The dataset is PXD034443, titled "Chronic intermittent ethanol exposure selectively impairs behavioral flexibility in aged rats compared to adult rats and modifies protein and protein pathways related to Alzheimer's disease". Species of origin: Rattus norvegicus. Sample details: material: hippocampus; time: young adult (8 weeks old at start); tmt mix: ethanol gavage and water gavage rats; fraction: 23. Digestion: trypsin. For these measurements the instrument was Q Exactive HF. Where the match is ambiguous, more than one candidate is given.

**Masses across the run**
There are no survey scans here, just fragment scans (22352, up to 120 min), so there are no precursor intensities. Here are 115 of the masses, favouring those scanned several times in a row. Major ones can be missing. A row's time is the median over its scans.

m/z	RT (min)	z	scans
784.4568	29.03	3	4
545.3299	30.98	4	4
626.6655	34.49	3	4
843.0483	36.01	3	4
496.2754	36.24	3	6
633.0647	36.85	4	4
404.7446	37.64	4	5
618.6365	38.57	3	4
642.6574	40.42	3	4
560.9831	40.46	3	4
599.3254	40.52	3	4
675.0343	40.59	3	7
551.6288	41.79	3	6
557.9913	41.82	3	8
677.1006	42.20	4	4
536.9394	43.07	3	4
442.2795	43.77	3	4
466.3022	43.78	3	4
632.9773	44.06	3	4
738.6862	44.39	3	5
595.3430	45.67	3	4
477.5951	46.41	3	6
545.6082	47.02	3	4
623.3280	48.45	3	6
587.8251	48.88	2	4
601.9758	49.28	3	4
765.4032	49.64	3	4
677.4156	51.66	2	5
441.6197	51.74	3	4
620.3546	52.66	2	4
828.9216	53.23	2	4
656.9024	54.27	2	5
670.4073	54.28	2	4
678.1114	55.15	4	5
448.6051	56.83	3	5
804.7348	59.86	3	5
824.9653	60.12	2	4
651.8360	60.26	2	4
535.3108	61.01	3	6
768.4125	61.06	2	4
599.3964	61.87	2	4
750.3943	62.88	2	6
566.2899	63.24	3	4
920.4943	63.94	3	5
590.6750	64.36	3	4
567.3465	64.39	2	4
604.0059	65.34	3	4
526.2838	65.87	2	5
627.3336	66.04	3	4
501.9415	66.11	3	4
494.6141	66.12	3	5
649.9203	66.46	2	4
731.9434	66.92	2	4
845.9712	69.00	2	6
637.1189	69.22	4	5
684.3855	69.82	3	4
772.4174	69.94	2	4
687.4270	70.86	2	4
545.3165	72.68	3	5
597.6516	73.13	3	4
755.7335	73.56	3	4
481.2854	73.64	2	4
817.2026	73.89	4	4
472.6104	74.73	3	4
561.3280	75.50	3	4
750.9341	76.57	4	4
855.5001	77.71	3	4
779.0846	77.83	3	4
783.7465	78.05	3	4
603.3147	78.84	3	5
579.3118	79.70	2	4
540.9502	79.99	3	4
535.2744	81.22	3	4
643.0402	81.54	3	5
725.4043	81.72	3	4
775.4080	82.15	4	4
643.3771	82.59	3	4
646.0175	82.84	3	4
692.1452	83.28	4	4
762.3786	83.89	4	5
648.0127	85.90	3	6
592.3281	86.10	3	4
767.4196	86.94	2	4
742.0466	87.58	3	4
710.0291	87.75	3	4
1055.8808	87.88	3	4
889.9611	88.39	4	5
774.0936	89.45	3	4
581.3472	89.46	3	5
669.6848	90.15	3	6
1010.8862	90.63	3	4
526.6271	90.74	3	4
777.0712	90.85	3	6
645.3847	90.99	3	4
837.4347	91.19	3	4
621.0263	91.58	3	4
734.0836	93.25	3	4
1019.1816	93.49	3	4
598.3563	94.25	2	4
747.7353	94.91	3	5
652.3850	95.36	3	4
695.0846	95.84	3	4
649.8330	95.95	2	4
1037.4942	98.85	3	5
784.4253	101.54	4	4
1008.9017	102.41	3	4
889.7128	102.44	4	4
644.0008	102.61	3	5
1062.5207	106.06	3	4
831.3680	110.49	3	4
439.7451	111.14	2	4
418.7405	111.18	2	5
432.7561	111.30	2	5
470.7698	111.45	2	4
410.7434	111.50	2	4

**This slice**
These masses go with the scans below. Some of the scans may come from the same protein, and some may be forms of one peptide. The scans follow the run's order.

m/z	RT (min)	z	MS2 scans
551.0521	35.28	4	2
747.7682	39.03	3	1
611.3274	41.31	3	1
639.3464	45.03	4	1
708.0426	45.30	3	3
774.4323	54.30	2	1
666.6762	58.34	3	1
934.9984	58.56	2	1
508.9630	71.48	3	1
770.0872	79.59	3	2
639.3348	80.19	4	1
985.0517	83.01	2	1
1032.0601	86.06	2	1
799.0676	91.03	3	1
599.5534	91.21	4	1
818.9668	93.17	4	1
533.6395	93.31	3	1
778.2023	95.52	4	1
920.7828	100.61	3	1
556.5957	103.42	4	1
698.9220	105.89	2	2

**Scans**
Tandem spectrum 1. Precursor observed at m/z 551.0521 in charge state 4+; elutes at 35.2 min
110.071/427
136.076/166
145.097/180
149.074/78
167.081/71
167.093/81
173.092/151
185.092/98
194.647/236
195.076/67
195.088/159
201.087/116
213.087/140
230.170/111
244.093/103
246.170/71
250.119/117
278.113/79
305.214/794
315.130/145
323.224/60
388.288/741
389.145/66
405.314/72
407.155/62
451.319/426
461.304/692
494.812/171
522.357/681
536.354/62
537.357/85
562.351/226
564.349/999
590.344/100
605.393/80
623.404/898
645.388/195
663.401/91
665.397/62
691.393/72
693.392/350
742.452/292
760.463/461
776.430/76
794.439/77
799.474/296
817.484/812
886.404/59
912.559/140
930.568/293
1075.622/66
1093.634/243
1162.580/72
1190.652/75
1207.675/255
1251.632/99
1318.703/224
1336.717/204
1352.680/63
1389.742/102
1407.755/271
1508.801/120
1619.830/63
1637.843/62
Sequences that fit:
1) MK[+304.2071]ETAENYLGHTAK[+304.2071] [confident]
Source protein: Stress-70 protein, mitochondrial (Hspa9, P48721)
Fragment annotation: [(110.071, "imm. H"), (136.076, "imm. Y"), (145.097, "internal TA-CO"), (167.093, "internal GH-CO"), (173.092, "internal TA"), (195.088, "internal GH"), (201.087, "internal AE"), (244.093, "internal EN"), (250.119, "internal NY-CO"), (278.113, "internal NY"), (305.214, "cleaved tag"), (315.130, "internal AEN"), (389.145, "internal ENY-H2O"), (407.155, "internal ENY"), (451.319, "y1"), (522.357, "y2"), (536.354, "a2"), (562.351, "internal K[+304.2071]E"), (564.349, "b2"), (605.393, "y3-H2O"), (623.404, "y3"), (645.388, "internal K[+304.2071]ET-H2O"), (663.401, "internal K[+304.2071]ET"), (665.397, "a3"), (693.392, "b3"), (742.452, "y4-H2O"), (760.463, "y4"), (776.430, "b4-H2O"), (794.439, "b4"), (799.474, "y5-H2O"), (817.484, "y5"), (912.559, "y6-H2O"), (930.568, "y6"), (1075.622, "y7-H2O"), (1093.634, "y7"), (1190.652, "y8-NH3"), (1207.675, "y8"), (1318.703, "y9-H2O"), (1336.717, "y9"), (1389.742, "y10-H2O"), (1407.755, "y10"), (1508.801, "y11"), (1619.830, "y12-H2O"), (1637.843, "y12")]

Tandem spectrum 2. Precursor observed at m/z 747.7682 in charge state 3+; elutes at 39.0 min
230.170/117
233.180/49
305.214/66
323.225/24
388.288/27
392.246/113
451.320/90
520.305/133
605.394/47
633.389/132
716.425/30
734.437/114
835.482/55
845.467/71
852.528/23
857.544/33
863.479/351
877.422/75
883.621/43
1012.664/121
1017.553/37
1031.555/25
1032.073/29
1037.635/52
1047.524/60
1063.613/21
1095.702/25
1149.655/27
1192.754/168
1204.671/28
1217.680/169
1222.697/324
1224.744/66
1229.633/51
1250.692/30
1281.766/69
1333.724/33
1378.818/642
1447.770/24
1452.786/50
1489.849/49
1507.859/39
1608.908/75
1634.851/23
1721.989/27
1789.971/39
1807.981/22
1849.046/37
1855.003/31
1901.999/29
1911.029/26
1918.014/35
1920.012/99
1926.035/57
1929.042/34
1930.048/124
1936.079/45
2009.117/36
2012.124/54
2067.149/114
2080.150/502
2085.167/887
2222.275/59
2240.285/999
Sequences that fit:
1) [+304.2071]-SQITEPGPDEK[+304.2071]K[+304.2071] [confident]
Source protein: Protein IMPACT (Impact, Q5GFD9)
Fragment annotation: [(305.214, "cleaved tag"), (392.246, "b1"), (451.320, "y1"), (520.305, "b2"), (605.394, "a3"), (633.389, "b3"), (716.425, "b4-H2O"), (734.437, "b4"), (835.482, "a5"), (845.467, "b5-H2O"), (863.479, "b5"), (883.621, "y2"), (1012.664, "y3"), (1017.553, "b7"), (1224.744, "y5"), (1229.633, "b9"), (1281.766, "y6"), (1378.818, "y7"), (1489.849, "y8-H2O"), (1507.859, "y8"), (1608.908, "y9"), (1721.989, "y10")]

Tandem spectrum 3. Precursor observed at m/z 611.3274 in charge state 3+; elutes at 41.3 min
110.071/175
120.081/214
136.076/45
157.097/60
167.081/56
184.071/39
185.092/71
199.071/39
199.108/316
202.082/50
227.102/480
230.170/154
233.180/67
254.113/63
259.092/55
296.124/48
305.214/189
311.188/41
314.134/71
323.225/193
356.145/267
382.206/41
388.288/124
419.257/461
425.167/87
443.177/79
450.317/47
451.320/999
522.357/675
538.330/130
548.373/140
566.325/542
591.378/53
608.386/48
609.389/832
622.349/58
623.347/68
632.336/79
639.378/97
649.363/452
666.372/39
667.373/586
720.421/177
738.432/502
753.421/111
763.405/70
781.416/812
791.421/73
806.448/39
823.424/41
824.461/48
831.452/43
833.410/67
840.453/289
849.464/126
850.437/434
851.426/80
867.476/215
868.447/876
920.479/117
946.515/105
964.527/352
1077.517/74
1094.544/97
Sequences that fit:
1) [+304.2071]-NFTNSPEESAK[+304.2071] [confident]
Source protein: Protein IMPACT (Impact, Q5GFD9)
Fragment annotation: [(120.081, "imm. F"), (157.097, "internal SP-CO"), (167.081, "internal SP-H2O"), (184.071, "internal NS-H2O"), (185.092, "internal SP"), (199.108, "internal PE-CO"), (202.082, "internal NS"), (227.102, "internal PE"), (259.092, "internal EE"), (296.124, "internal SPE-H2O"), (305.214, "cleaved tag"), (314.134, "internal SPE"), (356.145, "internal PEE"), (419.257, "b1"), (443.177, "internal SPEE"), (451.320, "y1"), (522.357, "y2"), (538.330, "a2"), (566.325, "b2"), (591.378, "y3-H2O"), (609.389, "y3"), (639.378, "a3"), (649.363, "b3-H2O"), (667.373, "b3"), (720.421, "y4-H2O"), (738.432, "y4"), (753.421, "a4"), (763.405, "b4-H2O"), (781.416, "b4"), (840.453, "a5"), (849.464, "y5-H2O"), (850.437, "b5-H2O"), (851.426, "b5-NH3"), (867.476, "y5"), (868.447, "b5"), (946.515, "y6-H2O"), (964.527, "y6"), (1077.517, "b7-NH3"), (1094.544, "b7")]

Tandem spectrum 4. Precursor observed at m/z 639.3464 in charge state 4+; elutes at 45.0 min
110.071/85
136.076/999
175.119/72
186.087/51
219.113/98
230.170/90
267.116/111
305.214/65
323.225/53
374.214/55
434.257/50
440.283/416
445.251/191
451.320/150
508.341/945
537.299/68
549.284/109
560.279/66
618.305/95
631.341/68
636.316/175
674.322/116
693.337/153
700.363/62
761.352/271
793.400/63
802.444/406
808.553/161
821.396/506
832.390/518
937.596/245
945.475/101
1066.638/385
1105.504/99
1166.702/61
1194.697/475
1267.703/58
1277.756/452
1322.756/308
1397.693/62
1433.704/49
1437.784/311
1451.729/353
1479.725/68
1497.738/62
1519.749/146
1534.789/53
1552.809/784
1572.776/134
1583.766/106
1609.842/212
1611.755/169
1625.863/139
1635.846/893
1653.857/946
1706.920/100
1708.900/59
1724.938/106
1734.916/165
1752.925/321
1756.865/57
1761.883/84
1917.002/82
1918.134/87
Sequences that fit:
1) [+304.2071]-AK[+304.2071]EEQQDDTVYMGK[+304.2071] [confident]
Source protein: Dynactin subunit 1 (Dctn1, P28023)
Fragment annotation: [(136.076, "imm. Y"), (305.214, "cleaved tag"), (451.320, "y1"), (508.341, "y2"), (802.444, "y4"), (808.553, "b2"), (937.596, "b3"), (1066.638, "b4"), (1166.702, "a5"), (1194.697, "b5"), (1322.756, "b6"), (1437.784, "b7"), (1534.789, "b8-H2O"), (1552.809, "b8"), (1625.863, "a9"), (1635.846, "b9-H2O"), (1653.857, "b9"), (1724.938, "a10"), (1734.916, "b10-H2O"), (1752.925, "b10")]

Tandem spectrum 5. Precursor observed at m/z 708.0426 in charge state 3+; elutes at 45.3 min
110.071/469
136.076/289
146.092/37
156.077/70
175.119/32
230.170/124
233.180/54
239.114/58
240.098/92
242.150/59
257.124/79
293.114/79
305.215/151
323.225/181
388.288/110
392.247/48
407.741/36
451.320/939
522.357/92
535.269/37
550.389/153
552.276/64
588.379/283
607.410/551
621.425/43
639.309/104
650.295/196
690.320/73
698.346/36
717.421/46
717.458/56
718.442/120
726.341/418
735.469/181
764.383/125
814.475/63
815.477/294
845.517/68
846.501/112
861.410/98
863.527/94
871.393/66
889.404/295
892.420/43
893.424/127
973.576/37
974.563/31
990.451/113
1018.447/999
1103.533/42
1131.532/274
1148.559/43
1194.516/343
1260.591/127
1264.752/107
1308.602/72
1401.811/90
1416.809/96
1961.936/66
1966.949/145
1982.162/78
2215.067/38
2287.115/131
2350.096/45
Sequences that fit:
1) [+304.2071]-SC[+57.0215]SSYELQQQGVK[+304.2071] [confident]
Source protein: Muscarinic acetylcholine receptor M3 (Chrm3, P08483)
Fragment annotation: [(136.076, "imm. Y"), (242.150, "internal LQ"), (257.124, "internal QQ"), (293.114, "internal YE"), (305.215, "cleaved tag"), (392.247, "b1"), (451.320, "y1"), (550.389, "y2"), (552.276, "b2"), (607.410, "y3"), (639.309, "b3"), (698.346, "a4"), (717.458, "y4-H2O"), (718.442, "y4-NH3"), (726.341, "b4"), (735.469, "y4"), (846.501, "y5-NH3"), (861.410, "a5"), (863.527, "y5"), (871.393, "b5-H2O"), (889.404, "b5"), (974.563, "y6-NH3"), (990.451, "a6"), (1018.447, "b6"), (1103.533, "a7"), (1131.532, "b7")]
Another precursor seems to contribute: [+304.2071]-DDDIEEGDLPEHK[+304.2071] (3+, m/z 707.36): b2 535.269, y2 588.379, b3 650.295, y3 717.421, y4 814.475, b5 892.420

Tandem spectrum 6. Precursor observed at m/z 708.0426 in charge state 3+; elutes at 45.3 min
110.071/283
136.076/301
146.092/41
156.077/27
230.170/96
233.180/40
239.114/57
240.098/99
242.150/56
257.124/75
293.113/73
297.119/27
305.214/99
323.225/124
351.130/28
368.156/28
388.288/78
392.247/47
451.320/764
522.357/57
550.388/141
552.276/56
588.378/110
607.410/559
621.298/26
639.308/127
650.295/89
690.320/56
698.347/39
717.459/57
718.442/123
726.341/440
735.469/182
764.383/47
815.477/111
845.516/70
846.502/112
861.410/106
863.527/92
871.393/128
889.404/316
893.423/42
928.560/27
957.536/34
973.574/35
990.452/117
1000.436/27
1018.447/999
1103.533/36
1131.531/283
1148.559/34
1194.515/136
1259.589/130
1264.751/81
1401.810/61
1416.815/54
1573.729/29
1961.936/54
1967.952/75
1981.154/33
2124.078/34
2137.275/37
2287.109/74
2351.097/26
Same precursor as scan 5 and at about the same time. Shared peaks include that scan's b5, b6, b7, y1, y2, y3, y4 and y5.
Sequences that fit:
1) [+304.2071]-SC[+57.0215]SSYELQQQGVK[+304.2071] [confident]
Source protein: Muscarinic acetylcholine receptor M3 (Chrm3, P08483)
Fragment annotation: [(136.076, "imm. Y"), (242.150, "internal LQ"), (257.124, "internal QQ"), (293.113, "internal YE"), (305.214, "cleaved tag"), (392.247, "b1"), (451.320, "y1"), (550.388, "y2"), (552.276, "b2"), (607.410, "y3"), (621.298, "b3-H2O"), (639.308, "b3"), (698.347, "a4"), (717.459, "y4-H2O"), (718.442, "y4-NH3"), (726.341, "b4"), (735.469, "y4"), (846.502, "y5-NH3"), (861.410, "a5"), (863.527, "y5"), (871.393, "b5-H2O"), (889.404, "b5"), (990.452, "a6"), (1000.436, "b6-H2O"), (1018.447, "b6"), (1103.533, "a7"), (1131.531, "b7"), (1259.589, "b8")]

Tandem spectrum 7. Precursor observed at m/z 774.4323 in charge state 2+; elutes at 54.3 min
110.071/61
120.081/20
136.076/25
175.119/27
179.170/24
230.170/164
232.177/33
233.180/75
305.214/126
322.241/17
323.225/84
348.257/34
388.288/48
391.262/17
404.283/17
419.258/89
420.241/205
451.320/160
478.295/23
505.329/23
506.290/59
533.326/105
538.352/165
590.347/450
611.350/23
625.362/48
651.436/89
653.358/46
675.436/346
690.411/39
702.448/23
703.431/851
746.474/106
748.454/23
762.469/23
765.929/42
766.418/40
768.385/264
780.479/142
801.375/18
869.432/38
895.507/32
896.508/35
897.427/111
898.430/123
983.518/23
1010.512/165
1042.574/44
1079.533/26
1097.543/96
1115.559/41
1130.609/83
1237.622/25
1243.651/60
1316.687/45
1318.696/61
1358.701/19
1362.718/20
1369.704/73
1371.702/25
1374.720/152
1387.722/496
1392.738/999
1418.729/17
Sequences that fit:
1) [+304.2071]-NSFDELSK[+304.2071] [confident]
Source protein: E3 ubiquitin-protein ligase UBR4 (Ubr4, Q2TL32)
Fragment annotation: [(120.081, "imm. F"), (305.214, "cleaved tag"), (391.262, "a1"), (419.258, "b1"), (451.320, "y1"), (478.295, "a2"), (506.290, "b2"), (538.352, "y2"), (625.362, "a3"), (651.436, "y3"), (653.358, "b3"), (762.469, "y4-H2O"), (768.385, "b4"), (780.479, "y4"), (869.432, "a5"), (895.507, "y5"), (896.508, "y5 iso1"), (897.427, "b5"), (898.430, "b5 iso1"), (1010.512, "b6"), (1042.574, "y6"), (1079.533, "b7-H2O"), (1097.543, "b7")]

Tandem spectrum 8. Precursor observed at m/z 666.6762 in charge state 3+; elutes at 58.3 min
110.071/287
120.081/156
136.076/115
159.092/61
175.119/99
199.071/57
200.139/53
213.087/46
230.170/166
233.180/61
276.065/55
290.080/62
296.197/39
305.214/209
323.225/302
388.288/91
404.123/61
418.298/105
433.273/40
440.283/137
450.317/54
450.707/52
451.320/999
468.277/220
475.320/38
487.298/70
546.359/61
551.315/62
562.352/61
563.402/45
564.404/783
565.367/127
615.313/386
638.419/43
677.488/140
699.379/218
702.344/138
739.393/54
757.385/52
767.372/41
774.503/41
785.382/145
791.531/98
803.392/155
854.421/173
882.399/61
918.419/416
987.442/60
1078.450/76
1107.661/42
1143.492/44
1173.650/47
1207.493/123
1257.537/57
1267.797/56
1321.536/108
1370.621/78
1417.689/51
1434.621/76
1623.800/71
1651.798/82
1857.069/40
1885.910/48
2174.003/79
Sequences that fit:
1) [+304.2071]-YM[+15.9949]STDC[+57.0215]ENLLK[+304.2071] [confident]
Source protein: MAP/microtubule affinity-regulating kinase 3 (Mark3, Q8VHF0) (or a close relative)
Fragment annotation: [(136.076, "imm. Y"), (276.065, "internal DC[+57.0215]"), (290.080, "internal C[+57.0215]E"), (305.214, "cleaved tag"), (404.123, "internal C[+57.0215]EN"), (440.283, "a1"), (451.320, "y1"), (468.277, "b1"), (551.315, "b2-CH4SO"), (564.404, "y2"), (615.313, "b2"), (677.488, "y3"), (702.344, "b3"), (739.393, "b4-CH4SO"), (774.503, "y4-NH3"), (785.382, "b4-H2O"), (791.531, "y4"), (803.392, "b4"), (854.421, "b5-CH4SO"), (918.419, "b5"), (1078.450, "b6"), (1143.492, "b7-CH4SO"), (1207.493, "b7"), (1257.537, "b8-CH4SO"), (1321.536, "b8"), (1370.621, "b9-CH4SO"), (1434.621, "b9")]

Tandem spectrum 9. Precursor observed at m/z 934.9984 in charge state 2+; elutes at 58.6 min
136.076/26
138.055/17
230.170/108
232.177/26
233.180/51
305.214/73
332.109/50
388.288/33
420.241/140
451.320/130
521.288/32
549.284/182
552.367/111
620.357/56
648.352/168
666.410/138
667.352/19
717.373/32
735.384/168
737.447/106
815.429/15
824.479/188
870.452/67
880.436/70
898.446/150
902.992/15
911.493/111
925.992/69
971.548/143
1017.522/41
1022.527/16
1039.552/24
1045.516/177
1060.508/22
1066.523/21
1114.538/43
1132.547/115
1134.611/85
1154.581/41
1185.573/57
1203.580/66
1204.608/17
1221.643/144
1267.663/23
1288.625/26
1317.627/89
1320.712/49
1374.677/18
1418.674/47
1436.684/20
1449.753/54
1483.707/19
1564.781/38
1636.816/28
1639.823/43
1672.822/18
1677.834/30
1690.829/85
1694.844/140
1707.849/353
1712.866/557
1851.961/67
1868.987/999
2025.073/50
Sequences that fit:
1) [+304.2071]-DEVSYFSANTK[+304.2071] [confident]
Source protein: Inactive phospholipase C-like protein 1 (Plcl1, Q62688)
Fragment annotation: [(136.076, "imm. Y"), (305.214, "cleaved tag"), (420.241, "b1"), (451.320, "y1"), (521.288, "a2"), (549.284, "b2"), (552.367, "y2"), (620.357, "a3"), (648.352, "b3"), (666.410, "y3"), (717.373, "b4-H2O"), (735.384, "b4"), (737.447, "y4"), (824.479, "y5"), (870.452, "a5"), (880.436, "b5-H2O"), (898.446, "b5"), (925.992, "precursor-H2O++"), (971.548, "y6"), (1017.522, "a6"), (1045.516, "b6"), (1114.538, "b7-H2O"), (1132.547, "b7"), (1134.611, "y7"), (1185.573, "b8-H2O"), (1203.580, "b8"), (1204.608, "y8-NH3"), (1221.643, "y8"), (1317.627, "b9"), (1320.712, "y9"), (1418.674, "b10"), (1449.753, "y10"), (1868.987, "precursor")]

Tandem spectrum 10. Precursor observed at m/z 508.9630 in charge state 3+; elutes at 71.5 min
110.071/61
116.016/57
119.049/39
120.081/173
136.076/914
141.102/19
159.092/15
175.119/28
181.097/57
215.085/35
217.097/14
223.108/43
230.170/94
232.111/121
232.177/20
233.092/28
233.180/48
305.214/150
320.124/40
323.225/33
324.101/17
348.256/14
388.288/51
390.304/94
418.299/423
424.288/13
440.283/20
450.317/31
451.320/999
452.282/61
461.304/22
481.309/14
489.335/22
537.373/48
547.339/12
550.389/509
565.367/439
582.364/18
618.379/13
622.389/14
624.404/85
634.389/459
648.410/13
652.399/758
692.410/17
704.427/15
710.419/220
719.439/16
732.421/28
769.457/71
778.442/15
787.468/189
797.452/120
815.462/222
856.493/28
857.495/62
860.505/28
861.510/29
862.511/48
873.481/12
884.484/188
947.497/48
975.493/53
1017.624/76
Sequences that fit:
1) [+304.2071]-LFSYC[+57.0215]VK[+304.2071] [confident]
Source protein: E3 ubiquitin-protein ligase UBR4 (Ubr4, Q2TL32)
Fragment annotation: [(120.081, "imm. F"), (136.076, "imm. Y"), (305.214, "cleaved tag"), (324.101, "internal YC[+57.0215]"), (390.304, "a1"), (418.299, "b1"), (451.320, "y1"), (537.373, "a2"), (550.389, "y2"), (565.367, "b2"), (624.404, "a3"), (634.389, "b3-H2O"), (652.399, "b3"), (692.410, "y3-H2O"), (710.419, "y3"), (787.468, "a4"), (797.452, "b4-H2O"), (815.462, "b4"), (873.481, "y4"), (947.497, "a5"), (975.493, "b5")]

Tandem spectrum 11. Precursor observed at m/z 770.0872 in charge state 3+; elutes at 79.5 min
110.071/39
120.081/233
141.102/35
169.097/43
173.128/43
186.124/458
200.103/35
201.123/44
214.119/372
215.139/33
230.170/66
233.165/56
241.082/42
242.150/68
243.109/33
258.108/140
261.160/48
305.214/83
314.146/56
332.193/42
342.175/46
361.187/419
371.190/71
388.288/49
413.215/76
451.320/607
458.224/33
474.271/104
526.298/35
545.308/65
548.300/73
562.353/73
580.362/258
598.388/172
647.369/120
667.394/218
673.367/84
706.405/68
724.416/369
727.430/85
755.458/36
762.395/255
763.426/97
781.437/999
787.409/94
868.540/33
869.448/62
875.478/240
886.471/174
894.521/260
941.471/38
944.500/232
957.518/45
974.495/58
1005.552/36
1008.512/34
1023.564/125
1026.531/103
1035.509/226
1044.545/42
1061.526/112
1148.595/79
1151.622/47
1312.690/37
Sequences that fit:
1) NVFIAQNVASLQELGGSEK[+304.2071] [confident]
Source protein: E3 ubiquitin-protein ligase UBR4 (Ubr4, Q2TL32)
Fragment annotation: [(120.081, "imm. F"), (173.128, "internal SL-CO"), (186.124, "a2"), (200.103, "internal AQ"), (201.123, "internal SL"), (214.119, "b2"), (233.165, "internal FI-CO"), (242.150, "internal LQ"), (243.109, "internal QN"), (258.108, "internal QE"), (261.160, "internal FI"), (305.214, "cleaved tag"), (314.146, "internal AQN"), (342.175, "internal QNV"), (361.187, "b3"), (371.190, "internal LQE"), (413.215, "internal AQNV"), (451.320, "y1"), (458.224, "internal SLQE"), (474.271, "b4"), (545.308, "b5"), (562.353, "y2-H2O"), (580.362, "y2"), (667.394, "y3"), (673.367, "b6"), (706.405, "y4-H2O"), (724.416, "y4"), (763.426, "y5-H2O"), (781.437, "y5"), (787.409, "b7"), (869.448, "b8-NH3"), (886.471, "b8"), (894.521, "y6"), (957.518, "b9"), (1005.552, "y7-H2O"), (1023.564, "y7"), (1026.531, "b10-H2O"), (1044.545, "b10"), (1151.622, "y8")]

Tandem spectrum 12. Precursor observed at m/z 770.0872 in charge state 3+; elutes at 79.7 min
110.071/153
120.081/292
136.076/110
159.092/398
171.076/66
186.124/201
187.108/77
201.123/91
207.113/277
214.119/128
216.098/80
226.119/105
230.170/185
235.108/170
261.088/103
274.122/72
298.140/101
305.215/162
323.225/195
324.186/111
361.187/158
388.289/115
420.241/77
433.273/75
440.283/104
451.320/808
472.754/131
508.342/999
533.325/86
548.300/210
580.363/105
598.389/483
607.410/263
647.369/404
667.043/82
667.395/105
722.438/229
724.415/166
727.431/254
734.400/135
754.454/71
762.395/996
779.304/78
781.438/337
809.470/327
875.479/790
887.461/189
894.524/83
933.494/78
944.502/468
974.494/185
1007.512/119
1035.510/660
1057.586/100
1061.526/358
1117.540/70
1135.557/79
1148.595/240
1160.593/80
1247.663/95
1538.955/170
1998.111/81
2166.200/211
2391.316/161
Same precursor as scan 11 and at about the same time. Recurring here: scan 11's b2, b3, y1, y2, y3, y4, y5 and y6.
Sequences that fit:
1) NVFIAQNVASLQELGGSEK[+304.2071] [probable]
Source protein: E3 ubiquitin-protein ligase UBR4 (Ubr4, Q2TL32)
Fragment annotation: [(120.081, "imm. F"), (186.124, "a2"), (214.119, "b2"), (305.215, "cleaved tag"), (361.187, "b3"), (451.320, "y1"), (580.363, "y2"), (667.395, "y3"), (724.415, "y4"), (781.438, "y5"), (894.524, "y6")]

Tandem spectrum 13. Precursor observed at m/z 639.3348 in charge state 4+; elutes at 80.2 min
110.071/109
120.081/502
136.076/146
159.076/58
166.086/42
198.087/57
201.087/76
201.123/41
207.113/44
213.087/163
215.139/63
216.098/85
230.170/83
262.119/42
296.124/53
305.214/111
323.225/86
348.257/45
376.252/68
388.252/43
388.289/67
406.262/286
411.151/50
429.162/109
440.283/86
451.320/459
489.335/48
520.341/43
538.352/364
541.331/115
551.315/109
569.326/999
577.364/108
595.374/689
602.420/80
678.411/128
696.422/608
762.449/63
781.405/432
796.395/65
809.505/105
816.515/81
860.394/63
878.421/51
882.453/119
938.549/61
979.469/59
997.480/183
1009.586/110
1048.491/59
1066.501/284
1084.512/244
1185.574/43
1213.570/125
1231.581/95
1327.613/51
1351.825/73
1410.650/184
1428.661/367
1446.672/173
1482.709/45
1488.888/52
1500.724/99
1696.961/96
Sequences that fit:
1) [+304.2071]-TYPDTDSFNTVAEITGSK[+304.2071] [confident]
Source protein: Carboxypeptidase Q (Cpq, Q6IRK9)
Fragment annotation: [(120.081, "imm. F"), (136.076, "imm. Y"), (159.076, "internal TG"), (198.087, "internal NT-H2O"), (201.087, "internal AE"), (201.123, "internal TV"), (213.087, "internal PD"), (215.139, "internal IT"), (216.098, "internal NT"), (262.119, "internal FN"), (305.214, "cleaved tag"), (406.262, "b1"), (429.162, "internal PDTD"), (451.320, "y1"), (520.341, "y2-H2O"), (538.352, "y2"), (541.331, "a2"), (551.315, "b2-H2O"), (569.326, "b2"), (577.364, "y3-H2O"), (595.374, "y3"), (678.411, "y4-H2O"), (696.422, "y4"), (781.405, "b4"), (809.505, "y5"), (882.453, "b5"), (938.549, "y6"), (979.469, "b6-H2O"), (997.480, "b6"), (1009.586, "y7"), (1066.501, "b7-H2O"), (1084.512, "b7"), (1213.570, "b8-H2O"), (1231.581, "b8"), (1327.613, "b9-H2O"), (1428.661, "b10-H2O"), (1446.672, "b10")]

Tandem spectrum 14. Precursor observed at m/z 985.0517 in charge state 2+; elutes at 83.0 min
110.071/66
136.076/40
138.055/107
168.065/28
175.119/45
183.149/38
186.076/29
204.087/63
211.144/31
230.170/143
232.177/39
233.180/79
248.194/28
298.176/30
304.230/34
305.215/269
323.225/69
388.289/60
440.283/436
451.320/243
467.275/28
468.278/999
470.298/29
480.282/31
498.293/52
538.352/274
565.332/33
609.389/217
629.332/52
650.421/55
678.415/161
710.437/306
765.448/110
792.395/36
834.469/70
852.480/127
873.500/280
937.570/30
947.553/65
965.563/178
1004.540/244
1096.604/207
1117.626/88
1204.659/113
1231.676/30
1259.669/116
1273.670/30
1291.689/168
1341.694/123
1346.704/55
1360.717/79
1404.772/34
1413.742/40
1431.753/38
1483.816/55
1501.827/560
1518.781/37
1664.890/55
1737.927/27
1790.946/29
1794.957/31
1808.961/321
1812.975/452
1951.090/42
Sequences that fit:
1) [+304.2071]-YPLSSLMYTASK[+304.2071] [confident]
Source protein: Family with sequence similarity 169, member A (Fam169a, A0A8I6G2A6)
Fragment annotation: [(136.076, "imm. Y"), (183.149, "internal PL-CO"), (211.144, "internal PL"), (298.176, "internal PLS"), (305.215, "cleaved tag"), (440.283, "a1"), (451.320, "y1"), (468.278, "b1"), (498.293, "internal PLSSL"), (538.352, "y2"), (565.332, "b2"), (609.389, "y3"), (629.332, "internal PLSSLM"), (650.421, "a3"), (678.415, "b3"), (710.437, "y4"), (765.448, "b4"), (834.469, "b5-H2O"), (852.480, "b5"), (873.500, "y5"), (937.570, "a6"), (947.553, "b6-H2O"), (965.563, "b6"), (1004.540, "y6"), (1096.604, "b7"), (1117.626, "y7"), (1204.659, "y8"), (1231.676, "a8"), (1259.669, "b8"), (1273.670, "y9-H2O"), (1291.689, "y9"), (1360.717, "b9"), (1404.772, "y10"), (1413.742, "b10-H2O"), (1431.753, "b10"), (1483.816, "y11-H2O"), (1501.827, "y11"), (1518.781, "b11")]

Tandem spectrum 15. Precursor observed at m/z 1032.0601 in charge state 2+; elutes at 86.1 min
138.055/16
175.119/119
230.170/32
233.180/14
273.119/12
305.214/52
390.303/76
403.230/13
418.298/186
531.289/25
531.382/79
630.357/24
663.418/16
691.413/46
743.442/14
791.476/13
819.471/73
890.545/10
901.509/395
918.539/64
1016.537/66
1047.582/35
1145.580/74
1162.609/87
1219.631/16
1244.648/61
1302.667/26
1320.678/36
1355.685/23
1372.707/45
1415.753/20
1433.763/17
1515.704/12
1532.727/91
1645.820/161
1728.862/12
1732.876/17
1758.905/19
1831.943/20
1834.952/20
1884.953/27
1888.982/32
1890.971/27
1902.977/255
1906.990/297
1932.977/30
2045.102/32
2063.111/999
Sequences that fit:
1) [+304.2071]-ILC[+57.0215]QVEDGTIVQLDR [confident]
Source protein: Diacylglycerol kinase iota (Dgki, F1MAB7)
Fragment annotation: [(175.119, "y1"), (273.119, "y2-NH3"), (305.214, "cleaved tag"), (390.303, "a1"), (403.230, "y3"), (418.298, "b1"), (531.289, "y4"), (531.382, "b2"), (630.357, "y5"), (663.418, "a3"), (691.413, "b3"), (743.442, "y6"), (791.476, "a4"), (819.471, "b4"), (890.545, "a5"), (901.509, "y8"), (918.539, "b5"), (1016.537, "y9"), (1047.582, "b6"), (1145.580, "y10"), (1162.609, "b7"), (1219.631, "b8"), (1244.648, "y11"), (1302.667, "b9-H2O"), (1320.678, "b9"), (1355.685, "y12-NH3"), (1372.707, "y12"), (1415.753, "b10-H2O"), (1433.763, "b10"), (1515.704, "y13-NH3"), (1532.727, "y13"), (1645.820, "y14"), (2063.111, "precursor")]

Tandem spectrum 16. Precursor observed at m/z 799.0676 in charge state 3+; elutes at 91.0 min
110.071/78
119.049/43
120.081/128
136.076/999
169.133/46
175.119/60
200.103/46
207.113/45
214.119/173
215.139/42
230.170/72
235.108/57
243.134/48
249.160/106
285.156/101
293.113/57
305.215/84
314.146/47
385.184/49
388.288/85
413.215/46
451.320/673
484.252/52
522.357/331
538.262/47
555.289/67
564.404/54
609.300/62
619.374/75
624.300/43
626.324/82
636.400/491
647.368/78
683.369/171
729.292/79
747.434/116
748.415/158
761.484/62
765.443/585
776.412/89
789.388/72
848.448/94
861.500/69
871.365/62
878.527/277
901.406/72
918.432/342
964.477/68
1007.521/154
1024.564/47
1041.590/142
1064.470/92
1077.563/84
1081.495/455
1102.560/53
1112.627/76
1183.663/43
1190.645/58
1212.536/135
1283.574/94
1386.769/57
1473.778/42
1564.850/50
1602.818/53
Sequences that fit:
1) VNAQAAAYEYMAAYIENAK[+304.2071] [confident]
Source protein: COP9 signalosome complex subunit 5 (Cops5, F7EUU4)
Fragment annotation: [(136.076, "imm. Y"), (200.103, "internal AQ"), (207.113, "internal AY-CO"), (214.119, "b2"), (215.139, "internal IE-CO"), (235.108, "internal AY"), (243.134, "internal IE"), (285.156, "b3"), (293.113, "internal YE"), (305.215, "cleaved tag"), (314.146, "internal NAQ"), (385.184, "internal NAQA"), (413.215, "b4"), (451.320, "y1"), (484.252, "b5"), (522.357, "y2"), (538.262, "b6-NH3"), (555.289, "b6"), (609.300, "b7-NH3"), (619.374, "y3-NH3"), (626.324, "b7"), (636.400, "y3"), (747.434, "y4-H2O"), (748.415, "y4-NH3"), (765.443, "y4"), (789.388, "b8"), (861.500, "y5-NH3"), (878.527, "y5"), (901.406, "b9-NH3"), (918.432, "b9"), (1024.564, "y6-NH3"), (1041.590, "y6"), (1064.470, "b10-NH3"), (1081.495, "b10"), (1112.627, "y7"), (1183.663, "y8"), (1212.536, "b11"), (1283.574, "b12")]

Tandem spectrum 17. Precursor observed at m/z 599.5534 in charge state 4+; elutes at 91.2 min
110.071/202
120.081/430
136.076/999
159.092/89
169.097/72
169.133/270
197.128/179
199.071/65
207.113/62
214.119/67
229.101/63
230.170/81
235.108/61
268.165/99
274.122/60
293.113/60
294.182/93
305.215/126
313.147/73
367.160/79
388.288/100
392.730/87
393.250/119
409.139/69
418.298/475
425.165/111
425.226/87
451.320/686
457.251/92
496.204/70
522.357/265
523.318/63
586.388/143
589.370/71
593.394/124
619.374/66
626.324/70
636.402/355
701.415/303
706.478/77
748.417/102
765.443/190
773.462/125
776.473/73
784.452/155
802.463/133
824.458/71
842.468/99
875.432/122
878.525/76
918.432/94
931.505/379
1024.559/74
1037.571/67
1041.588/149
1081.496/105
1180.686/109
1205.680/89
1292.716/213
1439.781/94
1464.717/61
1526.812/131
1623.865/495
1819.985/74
Same neutral mass as scan 16, in a different charge state and at about the same time. Shared peaks include scan 16's b9, b10, y1, y2, y3, y4, y5 and y6.
Sequences that fit:
1) VNAQAAAYEYMAAYIENAK[+304.2071] [confident]
Source protein: COP9 signalosome complex subunit 5 (Cops5, F7EUU4)
Fragment annotation: [(136.076, "imm. Y"), (214.119, "b2"), (274.122, "internal MAA"), (305.215, "cleaved tag"), (451.320, "y1"), (522.357, "y2"), (619.374, "y3-NH3"), (626.324, "b7"), (636.402, "y3"), (748.417, "y4-NH3"), (765.443, "y4"), (878.525, "y5"), (918.432, "b9"), (1024.559, "y6-NH3"), (1041.588, "y6"), (1081.496, "b10")]

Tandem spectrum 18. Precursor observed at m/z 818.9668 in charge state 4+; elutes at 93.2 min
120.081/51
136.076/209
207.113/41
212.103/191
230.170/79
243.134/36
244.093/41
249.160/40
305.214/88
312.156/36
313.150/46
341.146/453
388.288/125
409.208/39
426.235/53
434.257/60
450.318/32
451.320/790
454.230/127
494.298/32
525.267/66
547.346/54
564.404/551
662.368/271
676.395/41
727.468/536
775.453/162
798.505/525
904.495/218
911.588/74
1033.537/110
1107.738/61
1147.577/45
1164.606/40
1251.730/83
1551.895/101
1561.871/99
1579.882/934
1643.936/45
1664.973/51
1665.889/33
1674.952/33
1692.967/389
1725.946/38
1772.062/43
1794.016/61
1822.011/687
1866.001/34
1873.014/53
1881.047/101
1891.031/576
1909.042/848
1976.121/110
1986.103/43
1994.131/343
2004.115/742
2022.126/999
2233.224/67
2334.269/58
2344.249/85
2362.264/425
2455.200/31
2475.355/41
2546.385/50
Sequences that fit:
1) [+304.2071]-ELDLEENK[+304.2071]LESLPNEIAYLK[+304.2071] [confident]
Source protein: Leucine-rich repeat protein SHOC-2 (Shoc2, Q6AYI5)
Fragment annotation: [(136.076, "imm. Y"), (212.103, "internal PN"), (243.134, "internal LE"), (244.093, "internal EN"), (305.214, "cleaved tag"), (341.146, "internal PNE"), (434.257, "b1"), (451.320, "y1"), (454.230, "internal LPNE"), (525.267, "internal PNEIA"), (547.346, "b2"), (564.404, "y2"), (662.368, "b3"), (676.395, "internal ENK[+304.2071]"), (727.468, "y3"), (775.453, "b4"), (798.505, "y4"), (904.495, "b5"), (911.588, "y5"), (1033.537, "b6"), (1147.577, "b7"), (1251.730, "y8"), (1551.895, "a8"), (1561.871, "b8-H2O"), (1579.882, "b8"), (1664.973, "a9"), (1674.952, "b9-H2O"), (1692.967, "b9"), (1794.016, "a10"), (1822.011, "b10"), (1881.047, "a11"), (1891.031, "b11-H2O"), (1909.042, "b11"), (1994.131, "a12"), (2004.115, "b12-H2O"), (2022.126, "b12"), (2233.224, "b14"), (2334.269, "a15"), (2344.249, "b15-H2O"), (2362.264, "b15"), (2475.355, "b16"), (2546.385, "b17")]

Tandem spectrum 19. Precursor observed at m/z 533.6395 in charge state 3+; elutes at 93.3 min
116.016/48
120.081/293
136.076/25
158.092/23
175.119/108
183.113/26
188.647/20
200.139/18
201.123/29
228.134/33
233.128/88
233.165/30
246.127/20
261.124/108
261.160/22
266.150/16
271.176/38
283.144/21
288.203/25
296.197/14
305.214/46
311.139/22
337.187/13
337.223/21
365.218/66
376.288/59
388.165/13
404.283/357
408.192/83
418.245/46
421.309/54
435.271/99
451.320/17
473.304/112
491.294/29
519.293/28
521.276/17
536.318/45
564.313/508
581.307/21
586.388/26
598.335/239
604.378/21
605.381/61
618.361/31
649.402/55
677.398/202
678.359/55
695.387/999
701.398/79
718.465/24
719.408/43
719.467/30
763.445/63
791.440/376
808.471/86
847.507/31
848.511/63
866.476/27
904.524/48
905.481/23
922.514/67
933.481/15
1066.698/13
Sequences that fit:
1) [+304.2071]-VC[+57.0215]LNLPYFLR [confident]
Source protein: E3 ubiquitin-protein ligase UBR4 (Ubr4, Q2TL32)
Fragment annotation: [(120.081, "imm. F"), (136.076, "imm. Y"), (158.092, "y1-NH3"), (175.119, "y1"), (200.139, "internal LN-CO"), (228.134, "internal LN"), (233.128, "internal PY-CO"), (233.165, "internal FL-CO"), (261.124, "internal PY"), (261.160, "internal FL"), (271.176, "y2-NH3"), (283.144, "internal YF-CO"), (288.203, "y2"), (305.214, "cleaved tag"), (311.139, "internal YF"), (376.288, "a1"), (388.165, "internal C[+57.0215]LN"), (404.283, "b1"), (408.192, "internal PYF"), (418.245, "y3-NH3"), (435.271, "y3"), (521.276, "internal LPYF"), (536.318, "a2"), (564.313, "b2"), (581.307, "y4-NH3"), (598.335, "y4"), (649.402, "a3"), (677.398, "b3"), (678.359, "y5-NH3"), (695.387, "y5"), (763.445, "a4"), (791.440, "b4"), (808.471, "y6"), (904.524, "b5"), (905.481, "y7-NH3"), (922.514, "y7")]

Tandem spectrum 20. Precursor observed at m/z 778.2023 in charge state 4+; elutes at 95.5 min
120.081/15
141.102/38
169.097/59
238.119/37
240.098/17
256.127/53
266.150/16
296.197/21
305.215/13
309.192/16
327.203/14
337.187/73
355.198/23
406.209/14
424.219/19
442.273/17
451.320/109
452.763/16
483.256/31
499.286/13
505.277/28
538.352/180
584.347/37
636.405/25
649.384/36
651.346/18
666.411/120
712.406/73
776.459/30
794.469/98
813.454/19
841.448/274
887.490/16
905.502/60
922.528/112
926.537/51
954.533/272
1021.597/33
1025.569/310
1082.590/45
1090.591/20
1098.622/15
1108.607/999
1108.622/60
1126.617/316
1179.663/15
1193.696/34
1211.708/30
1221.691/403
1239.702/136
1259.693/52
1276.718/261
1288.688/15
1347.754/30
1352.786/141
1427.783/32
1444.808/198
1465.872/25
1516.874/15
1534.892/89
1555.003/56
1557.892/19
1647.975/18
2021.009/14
Sequences that fit:
1) [+304.2071]-HAAQELATLLLSLPAPASVQQQSK[+304.2071] [confident]
Source protein: E3 ubiquitin-protein ligase UBR4 (Ubr4, Q2TL32)
Fragment annotation: [(141.102, "internal PA-CO"), (169.097, "internal PA"), (238.119, "internal PAS-H2O"), (256.127, "internal PAS"), (266.150, "internal PAP"), (305.215, "cleaved tag"), (337.187, "internal PAPA"), (355.198, "internal PASV"), (424.219, "internal PAPAS"), (442.273, "b1"), (451.320, "y1"), (452.763, "y5-H2O++"), (483.256, "internal PASVQ"), (538.352, "y2"), (584.347, "b3"), (649.384, "y3-NH3"), (666.411, "y3"), (712.406, "b4"), (776.459, "y4-H2O"), (794.469, "y4"), (813.454, "a5"), (841.448, "b5"), (905.502, "y5-NH3"), (922.528, "y5"), (926.537, "a6"), (954.533, "b6"), (1021.597, "y6"), (1025.569, "b7"), (1098.622, "a8"), (1108.607, "b8-H2O"), (1108.622, "y7"), (1126.617, "b8"), (1179.663, "y8"), (1211.708, "a9"), (1221.691, "b9-H2O"), (1239.702, "b9"), (1259.693, "y9-NH3"), (1276.718, "y9"), (1347.754, "y10"), (1352.786, "b10"), (1427.783, "y11-NH3"), (1444.808, "y11"), (1465.872, "b11"), (1534.892, "b12-H2O"), (1557.892, "y12"), (1647.975, "b13-H2O")]

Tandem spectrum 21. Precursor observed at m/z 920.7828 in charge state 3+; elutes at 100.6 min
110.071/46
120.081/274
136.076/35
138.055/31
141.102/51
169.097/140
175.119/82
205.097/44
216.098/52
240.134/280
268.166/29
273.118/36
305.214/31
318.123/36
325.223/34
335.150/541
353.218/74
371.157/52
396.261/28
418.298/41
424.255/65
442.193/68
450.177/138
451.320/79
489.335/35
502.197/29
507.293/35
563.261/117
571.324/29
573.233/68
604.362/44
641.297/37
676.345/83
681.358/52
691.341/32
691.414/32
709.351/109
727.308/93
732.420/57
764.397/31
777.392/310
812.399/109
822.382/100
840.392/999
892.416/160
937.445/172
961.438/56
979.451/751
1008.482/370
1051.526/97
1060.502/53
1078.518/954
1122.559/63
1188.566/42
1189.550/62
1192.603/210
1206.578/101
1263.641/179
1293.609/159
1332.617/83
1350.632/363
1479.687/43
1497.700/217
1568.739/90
Sequences that fit:
1) MPGTDAPGIPAALAFGSQVSDTLLDC[+57.0215]R [confident]
Source protein: Dynactin subunit 1 (Dctn1, P28023)
Fragment annotation: [(120.081, "imm. F"), (141.102, "internal AP-CO"), (169.097, "internal AP"), (175.119, "y1"), (205.097, "internal FG"), (216.098, "internal SQ"), (240.134, "internal PAA"), (268.166, "internal PGI"), (273.118, "internal GSQ"), (318.123, "y2-NH3"), (335.150, "y2"), (353.218, "internal IPAA"), (371.157, "internal PGTD"), (424.255, "internal PAALA"), (442.193, "internal PGTDA"), (450.177, "y3"), (502.197, "b5"), (507.293, "internal PGIPAA"), (563.261, "y4"), (571.324, "internal PAALAF"), (573.233, "b6"), (676.345, "y5"), (727.308, "b8"), (777.392, "y6"), (812.399, "a9"), (822.382, "b9-H2O"), (840.392, "b9"), (892.416, "y7"), (937.445, "b10"), (961.438, "y8-H2O"), (979.451, "y8"), (1008.482, "b11"), (1060.502, "y9-H2O"), (1078.518, "y9"), (1188.566, "y10-H2O"), (1189.550, "y10-NH3"), (1192.603, "b13"), (1206.578, "y10"), (1263.641, "b14"), (1293.609, "y11"), (1332.617, "y12-H2O"), (1350.632, "y12"), (1479.687, "y13-H2O"), (1497.700, "y13"), (1568.739, "y14")]

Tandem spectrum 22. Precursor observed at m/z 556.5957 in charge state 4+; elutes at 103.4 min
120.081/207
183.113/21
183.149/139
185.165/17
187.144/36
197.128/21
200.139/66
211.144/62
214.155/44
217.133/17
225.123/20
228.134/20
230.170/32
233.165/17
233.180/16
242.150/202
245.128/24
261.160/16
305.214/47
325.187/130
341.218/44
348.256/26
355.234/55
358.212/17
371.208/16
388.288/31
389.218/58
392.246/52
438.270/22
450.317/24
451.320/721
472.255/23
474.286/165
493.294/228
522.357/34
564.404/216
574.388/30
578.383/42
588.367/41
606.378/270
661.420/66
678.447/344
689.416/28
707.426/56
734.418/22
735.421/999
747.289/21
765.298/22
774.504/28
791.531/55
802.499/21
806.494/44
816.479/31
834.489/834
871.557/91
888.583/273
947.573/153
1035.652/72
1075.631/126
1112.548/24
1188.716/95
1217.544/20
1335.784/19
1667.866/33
Sequences that fit:
1) [+304.2071]-STLEVLQLFPINIK[+304.2071] [confident]
Source protein: E3 ubiquitin-protein ligase UBR4 (Ubr4, Q2TL32)
Fragment annotation: [(120.081, "imm. F"), (183.149, "internal PI-CO"), (200.139, "internal IN-CO"), (211.144, "internal PI"), (214.155, "internal LQ-CO"), (217.133, "internal FP-CO"), (228.134, "internal IN"), (233.165, "internal LF-CO"), (242.150, "internal LQ"), (245.128, "internal FP"), (261.160, "internal LF"), (305.214, "cleaved tag"), (325.187, "internal PIN"), (341.218, "internal VLQ"), (355.234, "internal LQL"), (358.212, "internal LFP"), (389.218, "internal QLF"), (392.246, "b1"), (438.270, "internal PINI"), (451.320, "y1"), (472.255, "internal FPIN"), (493.294, "b2"), (564.404, "y2"), (578.383, "a3"), (588.367, "b3-H2O"), (606.378, "b3"), (661.420, "y3-NH3"), (678.447, "y3"), (707.426, "a4"), (735.421, "b4"), (774.504, "y4-NH3"), (791.531, "y4"), (806.494, "a5"), (816.479, "b5-H2O"), (834.489, "b5"), (871.557, "y5-NH3"), (888.583, "y5"), (947.573, "b6"), (1035.652, "y6"), (1075.631, "b7"), (1188.716, "b8"), (1335.784, "b9")]

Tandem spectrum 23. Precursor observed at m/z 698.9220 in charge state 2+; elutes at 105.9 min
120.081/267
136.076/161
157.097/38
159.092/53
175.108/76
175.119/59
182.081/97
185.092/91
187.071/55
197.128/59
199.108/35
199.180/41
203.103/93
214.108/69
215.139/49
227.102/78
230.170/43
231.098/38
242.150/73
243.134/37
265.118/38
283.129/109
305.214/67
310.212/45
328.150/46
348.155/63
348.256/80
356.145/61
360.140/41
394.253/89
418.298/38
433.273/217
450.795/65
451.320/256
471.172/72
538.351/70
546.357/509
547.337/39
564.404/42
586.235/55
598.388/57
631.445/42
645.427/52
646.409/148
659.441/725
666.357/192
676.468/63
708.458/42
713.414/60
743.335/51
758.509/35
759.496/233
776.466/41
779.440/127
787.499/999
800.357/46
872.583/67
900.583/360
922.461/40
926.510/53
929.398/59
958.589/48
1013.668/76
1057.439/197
Sequences that fit:
1) [+304.2071]-QLLQLLTTY [confident]
Source protein: E3 ubiquitin-protein ligase UBR4 (Ubr4, Q2TL32)
Fragment annotation: [(136.076, "imm. Y"), (175.108, "internal TT-CO"), (182.081, "y1"), (185.092, "internal TT-H2O"), (197.128, "internal LT-H2O"), (203.103, "internal TT"), (215.139, "internal LT"), (242.150, "internal LQ"), (265.118, "y2-H2O"), (283.129, "y2"), (305.214, "cleaved tag"), (433.273, "b1"), (546.357, "b2"), (631.445, "a3"), (659.441, "b3"), (787.499, "b4"), (872.583, "a5"), (900.583, "b5"), (1013.668, "b6")]

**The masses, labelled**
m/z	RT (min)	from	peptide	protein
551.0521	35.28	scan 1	MK[+304.2071]ETAENYLGHTAK[+304.2071]	Hspa9
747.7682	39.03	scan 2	[+304.2071]-SQITEPGPDEK[+304.2071]K[+304.2071]	Impact
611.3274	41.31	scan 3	[+304.2071]-NFTNSPEESAK[+304.2071]	Impact
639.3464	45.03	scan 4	[+304.2071]-AK[+304.2071]EEQQDDTVYMGK[+304.2071]	Dctn1
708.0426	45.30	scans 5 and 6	[+304.2071]-SC[+57.0215]SSYELQQQGVK[+304.2071]	Chrm3
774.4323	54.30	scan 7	[+304.2071]-NSFDELSK[+304.2071]	Ubr4
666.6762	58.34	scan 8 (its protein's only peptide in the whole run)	[+304.2071]-YM[+15.9949]STDC[+57.0215]ENLLK[+304.2071]	Mark3 (or a close relative) (rests on one peptide)
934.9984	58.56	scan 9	[+304.2071]-DEVSYFSANTK[+304.2071]	Plcl1
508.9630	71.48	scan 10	[+304.2071]-LFSYC[+57.0215]VK[+304.2071]	Ubr4
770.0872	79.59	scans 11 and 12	NVFIAQNVASLQELGGSEK[+304.2071]	Ubr4
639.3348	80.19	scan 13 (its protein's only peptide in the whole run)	[+304.2071]-TYPDTDSFNTVAEITGSK[+304.2071]	Cpq (rests on one peptide)
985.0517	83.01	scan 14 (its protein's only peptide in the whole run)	[+304.2071]-YPLSSLMYTASK[+304.2071]	Fam169a (rests on one peptide)
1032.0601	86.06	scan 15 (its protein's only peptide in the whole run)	[+304.2071]-ILC[+57.0215]QVEDGTIVQLDR	Dgki (rests on one peptide)
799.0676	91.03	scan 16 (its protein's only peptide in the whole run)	VNAQAAAYEYMAAYIENAK[+304.2071]	Cops5 (rests on one peptide)
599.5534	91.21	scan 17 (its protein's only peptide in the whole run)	VNAQAAAYEYMAAYIENAK[+304.2071]	Cops5 (rests on one peptide)
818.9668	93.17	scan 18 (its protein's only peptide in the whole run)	[+304.2071]-ELDLEENK[+304.2071]LESLPNEIAYLK[+304.2071]	Shoc2 (rests on one peptide)
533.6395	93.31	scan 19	[+304.2071]-VC[+57.0215]LNLPYFLR	Ubr4
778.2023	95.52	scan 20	[+304.2071]-HAAQELATLLLSLPAPASVQQQSK[+304.2071]	Ubr4
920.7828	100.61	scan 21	MPGTDAPGIPAALAFGSQVSDTLLDC[+57.0215]R	Dctn1
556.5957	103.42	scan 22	[+304.2071]-STLEVLQLFPINIK[+304.2071]	Ubr4
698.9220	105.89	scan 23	[+304.2071]-QLLQLLTTY	Ubr4

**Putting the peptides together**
- Scans 2 and 3: 2 peptides of Protein IMPACT (Impact, Q5GFD9). These scans cover residues 117-128 and 291-301 of its 317 residues.
- Scans 4 and 21: 2 peptides of Dynactin subunit 1 (Dctn1, P28023). These scans cover residues 804-830 and 1236-1249 of its 1280 residues.
- Scans 7, 10, 11, 12, 19, 20, 22 and 23: 7 peptides of E3 ubiquitin-protein ligase UBR4 (Ubr4, Q2TL32). These scans cover residues 237-255, 259-268, 1491-1499, 2139-2152, 2503-2526, 3820-3827 and 4522-4528 of its 5194 residues.